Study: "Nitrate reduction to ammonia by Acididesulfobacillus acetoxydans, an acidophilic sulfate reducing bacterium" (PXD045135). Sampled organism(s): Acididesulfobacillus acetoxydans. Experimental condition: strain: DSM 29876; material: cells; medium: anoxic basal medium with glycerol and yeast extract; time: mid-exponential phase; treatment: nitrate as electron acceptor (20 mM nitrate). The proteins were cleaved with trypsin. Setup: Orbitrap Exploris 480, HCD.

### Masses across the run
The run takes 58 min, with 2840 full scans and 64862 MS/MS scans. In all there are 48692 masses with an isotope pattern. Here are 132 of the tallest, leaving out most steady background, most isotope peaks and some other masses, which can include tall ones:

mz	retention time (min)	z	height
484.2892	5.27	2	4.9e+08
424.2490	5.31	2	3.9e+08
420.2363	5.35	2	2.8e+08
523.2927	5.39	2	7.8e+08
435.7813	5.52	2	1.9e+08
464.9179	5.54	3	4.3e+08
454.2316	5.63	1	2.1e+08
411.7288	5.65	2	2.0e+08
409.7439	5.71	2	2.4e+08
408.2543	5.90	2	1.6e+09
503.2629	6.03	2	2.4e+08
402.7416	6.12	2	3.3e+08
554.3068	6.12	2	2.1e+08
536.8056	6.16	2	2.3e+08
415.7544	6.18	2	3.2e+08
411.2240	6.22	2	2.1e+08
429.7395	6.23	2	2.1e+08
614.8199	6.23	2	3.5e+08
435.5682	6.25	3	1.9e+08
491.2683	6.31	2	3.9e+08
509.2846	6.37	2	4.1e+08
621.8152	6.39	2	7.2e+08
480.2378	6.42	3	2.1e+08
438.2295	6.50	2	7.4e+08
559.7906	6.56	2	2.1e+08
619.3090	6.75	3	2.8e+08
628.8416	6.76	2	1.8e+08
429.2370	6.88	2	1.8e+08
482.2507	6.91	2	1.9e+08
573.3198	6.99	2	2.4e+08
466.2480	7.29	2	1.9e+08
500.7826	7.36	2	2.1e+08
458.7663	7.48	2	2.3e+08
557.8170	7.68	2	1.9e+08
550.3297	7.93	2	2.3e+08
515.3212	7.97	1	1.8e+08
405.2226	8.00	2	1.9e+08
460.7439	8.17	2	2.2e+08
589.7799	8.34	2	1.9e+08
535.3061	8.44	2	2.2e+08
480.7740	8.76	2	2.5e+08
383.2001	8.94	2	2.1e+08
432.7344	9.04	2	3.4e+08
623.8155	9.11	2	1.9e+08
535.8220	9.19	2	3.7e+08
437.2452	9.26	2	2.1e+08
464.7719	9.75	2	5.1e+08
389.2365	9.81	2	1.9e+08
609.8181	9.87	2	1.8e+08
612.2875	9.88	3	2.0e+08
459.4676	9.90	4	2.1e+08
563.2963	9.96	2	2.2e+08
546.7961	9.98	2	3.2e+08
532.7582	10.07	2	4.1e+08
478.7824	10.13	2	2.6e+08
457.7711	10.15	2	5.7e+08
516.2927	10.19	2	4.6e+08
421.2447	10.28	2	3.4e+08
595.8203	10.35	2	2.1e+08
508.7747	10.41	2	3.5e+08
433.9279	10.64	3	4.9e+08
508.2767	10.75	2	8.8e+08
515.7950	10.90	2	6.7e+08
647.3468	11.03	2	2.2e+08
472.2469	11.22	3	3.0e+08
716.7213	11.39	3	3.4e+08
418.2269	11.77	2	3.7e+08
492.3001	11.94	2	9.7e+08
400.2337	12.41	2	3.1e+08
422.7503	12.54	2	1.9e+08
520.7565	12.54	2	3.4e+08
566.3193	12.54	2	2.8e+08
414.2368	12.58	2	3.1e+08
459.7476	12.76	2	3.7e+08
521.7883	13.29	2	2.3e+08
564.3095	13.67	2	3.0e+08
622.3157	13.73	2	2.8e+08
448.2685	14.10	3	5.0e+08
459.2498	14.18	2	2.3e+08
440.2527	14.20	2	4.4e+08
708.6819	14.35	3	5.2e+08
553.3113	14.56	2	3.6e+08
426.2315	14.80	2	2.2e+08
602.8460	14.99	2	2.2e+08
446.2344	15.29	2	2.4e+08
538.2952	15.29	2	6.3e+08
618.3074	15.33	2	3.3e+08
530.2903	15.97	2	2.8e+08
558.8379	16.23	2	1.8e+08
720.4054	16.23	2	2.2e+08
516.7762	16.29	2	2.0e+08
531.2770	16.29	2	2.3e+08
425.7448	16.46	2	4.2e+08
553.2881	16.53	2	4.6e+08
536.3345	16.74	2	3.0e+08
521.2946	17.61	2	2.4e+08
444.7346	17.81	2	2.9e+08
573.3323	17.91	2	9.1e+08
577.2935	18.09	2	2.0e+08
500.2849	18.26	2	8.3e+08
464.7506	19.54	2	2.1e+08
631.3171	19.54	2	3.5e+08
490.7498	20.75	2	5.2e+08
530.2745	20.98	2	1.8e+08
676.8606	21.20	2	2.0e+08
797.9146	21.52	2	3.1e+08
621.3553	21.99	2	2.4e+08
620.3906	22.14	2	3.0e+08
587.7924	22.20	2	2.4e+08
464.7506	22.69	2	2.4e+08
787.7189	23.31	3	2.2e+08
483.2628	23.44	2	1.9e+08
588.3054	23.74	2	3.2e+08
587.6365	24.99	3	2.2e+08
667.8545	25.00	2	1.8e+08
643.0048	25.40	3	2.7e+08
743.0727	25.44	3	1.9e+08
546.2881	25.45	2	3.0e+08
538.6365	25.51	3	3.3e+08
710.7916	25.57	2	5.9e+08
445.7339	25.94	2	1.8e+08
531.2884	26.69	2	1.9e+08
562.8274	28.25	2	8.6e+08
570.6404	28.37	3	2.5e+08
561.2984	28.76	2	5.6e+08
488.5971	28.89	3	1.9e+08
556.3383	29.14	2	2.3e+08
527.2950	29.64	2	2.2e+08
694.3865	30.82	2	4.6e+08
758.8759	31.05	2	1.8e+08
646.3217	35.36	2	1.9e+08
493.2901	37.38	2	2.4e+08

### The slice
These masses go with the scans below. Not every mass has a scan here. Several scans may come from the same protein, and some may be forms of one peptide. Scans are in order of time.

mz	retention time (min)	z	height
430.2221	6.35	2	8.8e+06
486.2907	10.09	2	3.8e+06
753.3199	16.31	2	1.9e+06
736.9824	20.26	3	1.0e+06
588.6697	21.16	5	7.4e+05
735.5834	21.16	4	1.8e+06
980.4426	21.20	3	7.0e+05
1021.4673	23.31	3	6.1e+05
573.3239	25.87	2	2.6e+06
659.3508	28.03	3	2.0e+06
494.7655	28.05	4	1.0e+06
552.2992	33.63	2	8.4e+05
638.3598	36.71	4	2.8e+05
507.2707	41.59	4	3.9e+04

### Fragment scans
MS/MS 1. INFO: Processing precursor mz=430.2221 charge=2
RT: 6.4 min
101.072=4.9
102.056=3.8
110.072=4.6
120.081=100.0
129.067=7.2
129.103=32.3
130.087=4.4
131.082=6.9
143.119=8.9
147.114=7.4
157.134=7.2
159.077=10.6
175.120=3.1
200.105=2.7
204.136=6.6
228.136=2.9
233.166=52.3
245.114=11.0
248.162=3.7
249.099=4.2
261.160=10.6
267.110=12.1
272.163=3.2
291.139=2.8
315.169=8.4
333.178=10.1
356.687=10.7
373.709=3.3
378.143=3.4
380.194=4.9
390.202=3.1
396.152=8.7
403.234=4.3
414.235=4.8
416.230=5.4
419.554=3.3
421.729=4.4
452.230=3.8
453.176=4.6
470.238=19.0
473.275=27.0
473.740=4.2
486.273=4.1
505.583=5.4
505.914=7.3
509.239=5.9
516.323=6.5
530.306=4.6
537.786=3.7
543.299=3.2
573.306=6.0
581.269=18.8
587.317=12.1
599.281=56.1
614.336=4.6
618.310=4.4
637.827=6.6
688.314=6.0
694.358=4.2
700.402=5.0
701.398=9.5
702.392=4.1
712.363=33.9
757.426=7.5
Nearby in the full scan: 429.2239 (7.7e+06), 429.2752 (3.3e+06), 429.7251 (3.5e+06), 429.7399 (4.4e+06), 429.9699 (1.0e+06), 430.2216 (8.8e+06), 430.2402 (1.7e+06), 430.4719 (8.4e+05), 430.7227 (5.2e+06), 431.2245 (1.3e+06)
Peptide matches:
* FLEHEGK: 0.99
Annotation: 102.06 = imm. E, 110.07 = imm. H, 120.08 = imm. F, 129.10 = y1-H2O, 130.09 = y1-NH3, 147.11 = y1, 204.14 = y2, 233.17 = a2, 249.10 = int. EH-H2O, 261.16 = b2, 267.11 = int. EH, 291.14 = y5-H2O(2+), 315.17 = y3-H2O, 333.18 = y3, 356.69 = y6(2+), 378.14 = int. EHE-H2O, 380.19 = int. LEH, 390.20 = b3, 396.15 = int. EHE, 452.23 = y4-H2O, 453.18 = int. EHEG, 470.24 = y4, 509.24 = int. LEHE, 581.27 = y5-H2O, 599.28 = y5, 694.36 = y6-H2O, 712.36 = y6
Probably co-isolated: TGLNPQTK, 2+, precursor 429.74. Ions: 159.08 = b2, 248.16 = y2, 272.16 = b3, 473.28 = y4, 587.32 = y5, 700.40 = y6, 757.43 = y7

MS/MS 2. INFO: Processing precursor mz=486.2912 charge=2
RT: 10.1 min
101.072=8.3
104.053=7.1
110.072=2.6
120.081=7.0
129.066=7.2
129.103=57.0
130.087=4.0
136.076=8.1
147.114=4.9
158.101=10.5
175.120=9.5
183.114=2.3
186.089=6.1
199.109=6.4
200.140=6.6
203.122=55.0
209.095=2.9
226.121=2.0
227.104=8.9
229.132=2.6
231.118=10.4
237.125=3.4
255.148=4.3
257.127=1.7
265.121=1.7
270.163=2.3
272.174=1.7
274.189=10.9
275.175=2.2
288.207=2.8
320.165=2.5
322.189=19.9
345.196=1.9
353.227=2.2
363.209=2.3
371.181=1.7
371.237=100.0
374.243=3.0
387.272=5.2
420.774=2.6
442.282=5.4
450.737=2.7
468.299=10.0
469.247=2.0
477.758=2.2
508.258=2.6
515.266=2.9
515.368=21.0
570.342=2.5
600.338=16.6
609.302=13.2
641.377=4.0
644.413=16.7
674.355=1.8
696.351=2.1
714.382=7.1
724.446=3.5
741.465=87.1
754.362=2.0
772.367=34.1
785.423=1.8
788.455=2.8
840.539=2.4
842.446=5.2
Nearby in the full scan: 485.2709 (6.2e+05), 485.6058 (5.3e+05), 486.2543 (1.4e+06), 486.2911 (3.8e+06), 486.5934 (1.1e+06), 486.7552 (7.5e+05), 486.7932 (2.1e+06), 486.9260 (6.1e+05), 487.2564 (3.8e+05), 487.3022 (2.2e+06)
Peptide matches:
* MVPEKVLR: 0.99
Annotation: 104.05 = imm. M, 175.12 = y1, 199.11 = int. PE-CO, 203.12 = a2, 209.10 = int. PE-H2O, 227.10 = int. PE, 231.12 = b2, 288.21 = y2, 371.24 = y6(2+), 387.27 = y3, 420.77 = y7(2+), 515.37 = y4, 644.41 = y5, 724.45 = y6-NH3, 741.47 = y6, 840.54 = y7

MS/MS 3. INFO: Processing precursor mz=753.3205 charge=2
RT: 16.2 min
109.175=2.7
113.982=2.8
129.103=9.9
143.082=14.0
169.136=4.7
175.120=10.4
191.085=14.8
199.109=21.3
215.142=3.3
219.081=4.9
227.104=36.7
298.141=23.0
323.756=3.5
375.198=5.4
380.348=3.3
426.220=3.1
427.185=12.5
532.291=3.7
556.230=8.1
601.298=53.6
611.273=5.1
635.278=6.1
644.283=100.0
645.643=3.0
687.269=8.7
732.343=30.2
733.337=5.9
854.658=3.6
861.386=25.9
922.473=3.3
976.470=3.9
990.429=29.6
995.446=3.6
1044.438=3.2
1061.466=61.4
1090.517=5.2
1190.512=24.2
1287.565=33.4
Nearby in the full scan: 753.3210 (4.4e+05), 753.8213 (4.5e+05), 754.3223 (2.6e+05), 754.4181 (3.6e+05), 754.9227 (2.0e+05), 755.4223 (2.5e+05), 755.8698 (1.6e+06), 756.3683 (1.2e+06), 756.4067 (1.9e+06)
Peptide matches:
* SMPEAEEMPEAER: 0.99
Annotation: 175.12 = y1, 191.09 = a2, 199.11 = int. PE-CO, 219.08 = b2, 227.10 = int. PE, 298.14 = int. PEA, 375.20 = y3, 427.19 = int. PEAE, 556.23 = int. PEAEE, 601.30 = y5, 635.28 = y11-H2O(2+), 644.28 = y11(2+), 687.27 = int. PEAEEM, 732.34 = y6, 861.39 = y7, 990.43 = y8, 1044.44 = y9-NH3, 1061.47 = y9, 1190.51 = y10, 1287.57 = y11

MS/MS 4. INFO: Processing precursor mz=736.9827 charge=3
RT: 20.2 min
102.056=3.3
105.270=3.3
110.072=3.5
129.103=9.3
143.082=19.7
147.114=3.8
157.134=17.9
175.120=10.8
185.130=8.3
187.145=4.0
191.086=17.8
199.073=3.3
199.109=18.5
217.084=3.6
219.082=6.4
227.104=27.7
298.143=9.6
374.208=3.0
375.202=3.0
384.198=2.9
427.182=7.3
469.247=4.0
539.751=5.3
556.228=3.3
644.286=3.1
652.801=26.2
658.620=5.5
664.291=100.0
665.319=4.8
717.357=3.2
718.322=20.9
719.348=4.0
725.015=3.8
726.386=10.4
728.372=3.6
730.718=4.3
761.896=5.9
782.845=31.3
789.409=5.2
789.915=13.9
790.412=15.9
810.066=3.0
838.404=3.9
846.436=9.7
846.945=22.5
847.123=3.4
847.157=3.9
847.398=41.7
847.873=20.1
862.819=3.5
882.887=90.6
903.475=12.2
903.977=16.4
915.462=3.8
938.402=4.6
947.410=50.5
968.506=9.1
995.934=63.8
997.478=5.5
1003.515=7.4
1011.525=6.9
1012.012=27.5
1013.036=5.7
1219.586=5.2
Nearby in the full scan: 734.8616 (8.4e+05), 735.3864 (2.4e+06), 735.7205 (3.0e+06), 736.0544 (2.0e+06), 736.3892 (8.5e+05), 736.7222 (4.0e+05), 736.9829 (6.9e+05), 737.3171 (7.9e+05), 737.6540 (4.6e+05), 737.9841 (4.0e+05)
Against scan 3, this peptide measures about 703.30 Da heavier. Recurring here: that scan's b2, y1 and y3. Shifted by that mass, divided by the ion's charge: that scan's y11(2+) to 995.93 (y17(2+) here).
Peptide matches:
* SMPEAEEMPEAERMSEAER: 0.99
Annotation: 102.06 = imm. E, 175.12 = y1, 191.09 = a2, 219.08 = b2, 298.14 = int. PEA, 375.20 = y3, 539.75 = y9(2+), 556.23 = int. PEAEE, 644.29 = y11-NH3(2+), 652.80 = y11(2+), 664.29 = y17(3+), 718.32 = y12(2+), 782.85 = y13(2+), 882.89 = y15(2+), 938.40 = y16-H2O(2+), 947.41 = y16(2+), 995.93 = y17(2+)

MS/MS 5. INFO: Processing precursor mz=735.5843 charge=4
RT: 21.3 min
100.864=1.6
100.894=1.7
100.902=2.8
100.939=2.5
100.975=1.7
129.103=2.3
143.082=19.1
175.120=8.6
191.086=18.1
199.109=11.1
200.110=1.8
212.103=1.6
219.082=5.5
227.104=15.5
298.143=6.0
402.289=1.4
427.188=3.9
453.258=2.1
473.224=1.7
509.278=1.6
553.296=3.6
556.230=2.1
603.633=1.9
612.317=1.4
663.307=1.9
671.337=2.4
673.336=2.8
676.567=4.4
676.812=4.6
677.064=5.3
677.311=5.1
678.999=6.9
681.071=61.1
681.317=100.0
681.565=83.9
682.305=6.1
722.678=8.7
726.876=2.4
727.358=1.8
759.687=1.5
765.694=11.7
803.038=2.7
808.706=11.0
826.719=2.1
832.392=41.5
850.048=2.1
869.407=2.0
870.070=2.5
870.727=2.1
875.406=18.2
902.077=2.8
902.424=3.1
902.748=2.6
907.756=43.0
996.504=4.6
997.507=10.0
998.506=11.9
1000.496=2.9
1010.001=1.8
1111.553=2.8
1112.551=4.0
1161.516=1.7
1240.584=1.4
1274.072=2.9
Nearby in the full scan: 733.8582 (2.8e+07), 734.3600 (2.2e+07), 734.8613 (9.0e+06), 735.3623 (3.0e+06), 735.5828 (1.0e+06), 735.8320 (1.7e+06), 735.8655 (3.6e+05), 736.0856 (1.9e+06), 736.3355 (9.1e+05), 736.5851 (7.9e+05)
Compared with scan 4, this peptide measures about 730.38 Da heavier. Recurring here: that scan's b2 and y1. Shifted by that mass, divided by the ion's charge: scan 4's y17(3+) to 907.76 (y23(3+) here).
Peptide matches:
* SMPEAEEMPEAERMSEAERMSEVKR: 0.99
Annotation: 175.12 = y1, 191.09 = a2, 219.08 = b2, 298.14 = int. PEA, 402.29 = y3, 427.19 = int. PEAE, 453.26 = y7(2+), 553.30 = y9(2+), 556.23 = int. PEAEE, 603.63 = y15(3+), 679.00 = y17(3+), 681.07 = y23(4+), 681.32 = y23(4+) iso1, 681.57 = y23(4+) iso2, 722.68 = y18(3+), 765.69 = y19(3+), 808.71 = y20(3+), 832.39 = y21(3+), 875.41 = y22(3+), 907.76 = y23(3+)

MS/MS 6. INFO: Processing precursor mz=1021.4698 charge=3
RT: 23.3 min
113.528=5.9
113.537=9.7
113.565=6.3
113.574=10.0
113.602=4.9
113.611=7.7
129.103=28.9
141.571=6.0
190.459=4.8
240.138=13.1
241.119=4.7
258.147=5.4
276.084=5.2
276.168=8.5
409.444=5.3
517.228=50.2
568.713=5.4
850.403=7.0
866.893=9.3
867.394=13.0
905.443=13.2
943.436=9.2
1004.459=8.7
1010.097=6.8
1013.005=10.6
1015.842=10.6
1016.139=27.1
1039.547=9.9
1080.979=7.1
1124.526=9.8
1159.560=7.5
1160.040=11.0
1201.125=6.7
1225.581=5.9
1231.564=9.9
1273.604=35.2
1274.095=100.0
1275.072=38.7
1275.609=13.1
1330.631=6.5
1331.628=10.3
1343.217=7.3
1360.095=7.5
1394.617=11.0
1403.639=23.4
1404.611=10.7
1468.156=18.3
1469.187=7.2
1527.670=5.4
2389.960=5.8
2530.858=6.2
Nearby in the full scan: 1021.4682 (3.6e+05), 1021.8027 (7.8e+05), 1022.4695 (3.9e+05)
Peptide matches:
* KESGDPMANFTGERPDVPGGDGSGLEGETR: 0.60
Annotation: 240.14 = b2-H2O, 241.12 = b2-NH3, 258.15 = b2, 276.17 = y2, 517.23 = b5, 866.89 = b16(2+), 867.39 = b16(2+) iso1, 905.44 = y9, 1159.56 = y23(2+), 1231.56 = y13, 1273.60 = y25(2+), 1274.10 = y25(2+) iso1, 1330.63 = y14, 1331.63 = y14 iso1, 1394.62 = y28-NH3(2+)

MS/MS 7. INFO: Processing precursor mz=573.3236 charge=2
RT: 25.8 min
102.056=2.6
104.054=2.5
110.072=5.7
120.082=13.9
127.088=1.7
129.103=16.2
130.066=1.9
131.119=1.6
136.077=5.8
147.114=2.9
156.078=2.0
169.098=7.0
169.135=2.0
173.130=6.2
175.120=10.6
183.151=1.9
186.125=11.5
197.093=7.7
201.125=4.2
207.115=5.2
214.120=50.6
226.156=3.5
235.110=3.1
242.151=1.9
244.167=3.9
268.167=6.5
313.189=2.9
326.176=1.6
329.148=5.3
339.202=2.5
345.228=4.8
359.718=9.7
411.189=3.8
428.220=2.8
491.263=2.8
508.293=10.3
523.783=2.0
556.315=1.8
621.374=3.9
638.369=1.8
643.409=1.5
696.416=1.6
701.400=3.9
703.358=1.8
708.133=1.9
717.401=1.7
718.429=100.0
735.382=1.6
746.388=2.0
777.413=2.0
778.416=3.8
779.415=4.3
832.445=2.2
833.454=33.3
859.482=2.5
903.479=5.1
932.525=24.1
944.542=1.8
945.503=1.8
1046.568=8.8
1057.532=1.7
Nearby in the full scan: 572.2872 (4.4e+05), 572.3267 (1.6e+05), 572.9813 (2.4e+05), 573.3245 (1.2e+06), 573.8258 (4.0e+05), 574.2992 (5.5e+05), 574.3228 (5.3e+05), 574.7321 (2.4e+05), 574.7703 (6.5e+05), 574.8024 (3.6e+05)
Peptide matches:
* VNVDPIYGLR: 0.99
Annotation: 136.08 = imm. Y, 175.12 = y1, 186.13 = a2, 197.09 = b2-NH3, 214.12 = b2, 313.19 = b3, 329.15 = int. NVD, 345.23 = y3, 359.72 = y6(2+), 411.19 = b4-NH3, 428.22 = b4, 491.26 = y4-NH3, 508.29 = y4, 523.78 = y9(2+), 621.37 = y5, 701.40 = y6-NH3, 718.43 = y6, 833.45 = y7, 932.53 = y8, 1046.57 = y9

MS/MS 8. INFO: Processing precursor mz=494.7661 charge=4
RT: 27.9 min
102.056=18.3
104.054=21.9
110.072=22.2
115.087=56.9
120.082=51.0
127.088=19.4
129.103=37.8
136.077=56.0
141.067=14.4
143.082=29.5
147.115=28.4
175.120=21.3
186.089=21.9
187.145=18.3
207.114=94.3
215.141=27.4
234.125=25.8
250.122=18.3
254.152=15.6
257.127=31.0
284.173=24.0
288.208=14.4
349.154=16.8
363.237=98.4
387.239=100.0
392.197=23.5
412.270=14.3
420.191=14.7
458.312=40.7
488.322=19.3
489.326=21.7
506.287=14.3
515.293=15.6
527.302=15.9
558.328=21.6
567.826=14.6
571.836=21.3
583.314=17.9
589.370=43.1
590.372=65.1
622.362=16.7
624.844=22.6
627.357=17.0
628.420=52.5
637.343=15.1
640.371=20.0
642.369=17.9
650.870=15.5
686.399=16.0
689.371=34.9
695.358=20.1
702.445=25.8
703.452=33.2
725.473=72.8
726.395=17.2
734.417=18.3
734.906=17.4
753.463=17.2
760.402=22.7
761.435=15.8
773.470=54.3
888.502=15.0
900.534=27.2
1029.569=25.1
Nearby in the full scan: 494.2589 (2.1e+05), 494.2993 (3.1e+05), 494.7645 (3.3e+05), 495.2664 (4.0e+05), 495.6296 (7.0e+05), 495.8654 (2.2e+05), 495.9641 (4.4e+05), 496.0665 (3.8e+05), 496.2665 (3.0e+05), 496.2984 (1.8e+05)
Peptide matches:
* AANYANAGTIEFLLDKHK: 0.99
Annotation: 102.06 = imm. E, 110.07 = imm. H, 115.09 = a2, 120.08 = imm. F, 129.10 = y1-H2O, 136.08 = imm. Y, 143.08 = b2, 147.12 = y1, 257.13 = b3, 284.17 = y2, 349.15 = int. ANY, 392.20 = a4, 412.27 = y3, 420.19 = b4, 506.29 = y8-H2O(2+), 515.29 = y8(2+), 527.30 = y4, 571.84 = y9(2+), 622.36 = y10(2+), 650.87 = y11(2+), 734.91 = y13-NH3(2+), 753.46 = y6, 900.53 = y7, 1029.57 = y8
Probably co-isolated: KNTLTMAPGLGLLR, 3+, precursor 495.63. Ions: 175.12 = y1, 458.31 = y4, 558.33 = b5, 628.42 = y6, 689.37 = b6, 725.47 = y7, 760.40 = b7

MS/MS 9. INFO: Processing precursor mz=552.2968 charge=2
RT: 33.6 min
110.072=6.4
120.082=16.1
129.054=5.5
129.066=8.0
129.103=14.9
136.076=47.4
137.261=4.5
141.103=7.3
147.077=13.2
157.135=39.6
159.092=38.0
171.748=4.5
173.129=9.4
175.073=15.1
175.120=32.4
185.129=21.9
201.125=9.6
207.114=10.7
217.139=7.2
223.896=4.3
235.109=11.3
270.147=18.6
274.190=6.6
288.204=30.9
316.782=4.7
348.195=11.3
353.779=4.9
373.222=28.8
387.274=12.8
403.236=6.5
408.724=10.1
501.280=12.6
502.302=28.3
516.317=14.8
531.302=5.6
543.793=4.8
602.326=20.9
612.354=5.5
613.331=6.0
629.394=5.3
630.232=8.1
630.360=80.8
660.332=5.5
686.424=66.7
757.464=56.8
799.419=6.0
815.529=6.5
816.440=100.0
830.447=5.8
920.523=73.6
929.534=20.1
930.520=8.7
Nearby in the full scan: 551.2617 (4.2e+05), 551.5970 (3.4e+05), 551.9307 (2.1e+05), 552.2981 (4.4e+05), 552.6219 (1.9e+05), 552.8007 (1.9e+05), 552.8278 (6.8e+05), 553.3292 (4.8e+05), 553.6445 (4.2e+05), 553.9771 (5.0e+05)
Peptide matches:
* SSLWQDLVR: 0.99
Annotation: 147.08 = a2, 159.09 = imm. W, 175.07 = b2, 175.12 = y1, 270.15 = b3-H2O, 274.19 = y2, 387.27 = y3, 408.72 = y6(2+), 502.30 = y4, 543.79 = precursor-NH3(2+), 612.35 = y5-H2O, 613.33 = y5-NH3, 630.36 = y5, 799.42 = y6-NH3, 816.44 = y6, 929.53 = y7
Probably co-isolated: AIYAGLLDLR, 2+, precursor 552.83. Ions: 185.13 = b2, 288.20 = y2, 348.20 = b3, 403.24 = y3, 516.32 = y4, 686.42 = y6, 757.46 = y7, 920.52 = y8

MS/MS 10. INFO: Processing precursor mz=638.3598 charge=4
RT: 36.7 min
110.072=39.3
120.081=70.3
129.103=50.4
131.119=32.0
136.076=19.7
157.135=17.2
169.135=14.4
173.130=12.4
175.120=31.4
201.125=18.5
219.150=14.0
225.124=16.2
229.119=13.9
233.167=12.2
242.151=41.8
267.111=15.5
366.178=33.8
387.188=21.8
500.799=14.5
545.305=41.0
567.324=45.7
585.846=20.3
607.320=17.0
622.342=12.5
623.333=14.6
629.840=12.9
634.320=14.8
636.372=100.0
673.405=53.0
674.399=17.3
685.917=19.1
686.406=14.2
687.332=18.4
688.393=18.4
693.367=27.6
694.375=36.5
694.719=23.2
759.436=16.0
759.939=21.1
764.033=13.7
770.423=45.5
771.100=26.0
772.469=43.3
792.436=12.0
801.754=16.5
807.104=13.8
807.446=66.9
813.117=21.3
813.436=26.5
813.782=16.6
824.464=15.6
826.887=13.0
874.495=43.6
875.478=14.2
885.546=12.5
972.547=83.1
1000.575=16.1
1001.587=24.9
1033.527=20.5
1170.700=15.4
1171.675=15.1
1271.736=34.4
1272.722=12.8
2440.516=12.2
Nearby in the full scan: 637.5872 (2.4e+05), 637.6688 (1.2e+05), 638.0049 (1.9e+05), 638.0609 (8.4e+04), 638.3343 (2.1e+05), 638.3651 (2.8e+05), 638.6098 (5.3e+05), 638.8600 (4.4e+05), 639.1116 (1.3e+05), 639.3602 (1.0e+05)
Peptide matches:
* IQVEHPVTEFVTGLDLVKEQIR: 0.99
Annotation: 110.07 = imm. H, 120.08 = imm. F, 173.13 = int. VT-CO, 175.12 = y1, 201.13 = int. VT, 225.12 = b2-NH3, 229.12 = int. VE, 242.15 = b2, 267.11 = int. EH, 366.18 = int. VEH, 387.19 = int. TGLD, 500.80 = y8(2+), 545.31 = y4, 585.85 = y10(2+), 607.32 = b5, 636.37 = y11(2+), 673.41 = y5, 685.92 = y12(2+), 687.33 = b6-NH3, 694.38 = y18(3+), 759.44 = y13(2+), 759.94 = y13(2+) iso1, 770.42 = y20(3+), 772.47 = y6, 813.12 = y21(3+), 874.50 = y15(2+), 885.55 = y7, 972.55 = y17(2+), 1000.58 = y8, 1033.53 = b9, 1170.70 = y10, 1271.74 = y11

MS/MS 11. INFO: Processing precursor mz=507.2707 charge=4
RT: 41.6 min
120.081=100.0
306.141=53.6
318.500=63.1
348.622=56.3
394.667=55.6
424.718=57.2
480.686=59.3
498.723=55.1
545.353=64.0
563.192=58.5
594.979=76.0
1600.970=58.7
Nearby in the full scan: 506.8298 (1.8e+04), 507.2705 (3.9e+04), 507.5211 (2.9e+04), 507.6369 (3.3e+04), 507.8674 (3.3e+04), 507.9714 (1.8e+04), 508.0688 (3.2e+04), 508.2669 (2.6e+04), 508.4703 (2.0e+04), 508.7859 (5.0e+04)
Peptide matches: unidentified

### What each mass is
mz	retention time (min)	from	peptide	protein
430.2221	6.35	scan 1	FLEHEGK	Succinate-CoA ligase (ADP-forming) (A0A8S0X6C8)
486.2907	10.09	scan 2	MVPEKVLR	2Fe-2S ferredoxin-type iron-sulfur binding domain protein (A0A8S0Y0B7)
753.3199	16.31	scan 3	SMPEAEEMPEAER	2Fe-2S ferredoxin-type iron-sulfur binding domain protein (A0A8S0Y0B7)
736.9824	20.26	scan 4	SMPEAEEMPEAERMSEAER	2Fe-2S ferredoxin-type iron-sulfur binding domain protein (A0A8S0Y0B7)
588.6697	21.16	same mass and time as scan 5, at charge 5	SMPEAEEMPEAERMSEAERMSEVKR	2Fe-2S ferredoxin-type iron-sulfur binding domain protein (A0A8S0Y0B7)
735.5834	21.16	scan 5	SMPEAEEMPEAERMSEAERMSEVKR	2Fe-2S ferredoxin-type iron-sulfur binding domain protein (A0A8S0Y0B7)
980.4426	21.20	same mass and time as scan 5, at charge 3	SMPEAEEMPEAERMSEAERMSEVKR	2Fe-2S ferredoxin-type iron-sulfur binding domain protein (A0A8S0Y0B7)
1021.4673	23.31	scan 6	KESGDPMANFTGERPDVPGGDGSGLEGETR (uncertain)	Molybdopterin oxidoreductase Fe4S4 domain protein (A0A8S0Y1P8), if the peptide is right
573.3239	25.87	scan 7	VNVDPIYGLR	Succinate-CoA ligase (ADP-forming) (A0A8S0X6C8)
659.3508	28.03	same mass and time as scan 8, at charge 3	AANYANAGTIEFLLDKHK	Biotin carboxylase (A0A8S0WZR5)
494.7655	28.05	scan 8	AANYANAGTIEFLLDKHK	Biotin carboxylase (A0A8S0WZR5)
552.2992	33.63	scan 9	SSLWQDLVR	Molybdopterin oxidoreductase Fe4S4 domain protein (A0A8S0Y1P8)
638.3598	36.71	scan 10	IQVEHPVTEFVTGLDLVKEQIR	Biotin carboxylase (A0A8S0WZR5)
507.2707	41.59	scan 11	unassigned	-

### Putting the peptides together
- Scans 1 and 7: 2 peptides of Succinate-CoA ligase (ADP-forming) (DEACI_2821, A0A8S0X6C8). These scans cover residues 4-10 and 139-148 of its 425 residues.
- Scans 2, 3, 4 and 5: 4 peptides of 2Fe-2S ferredoxin-type iron-sulfur binding domain protein (DEACI_0299, A0A8S0Y0B7). These scans cover residues 6-30 and 36-43 of its 210 residues.
- Scans 8 and 10: 2 peptides of Biotin carboxylase (DEACI_2501, A0A8S0WZR5). These scans cover residues 265-282 and 293-314 of its 448 residues.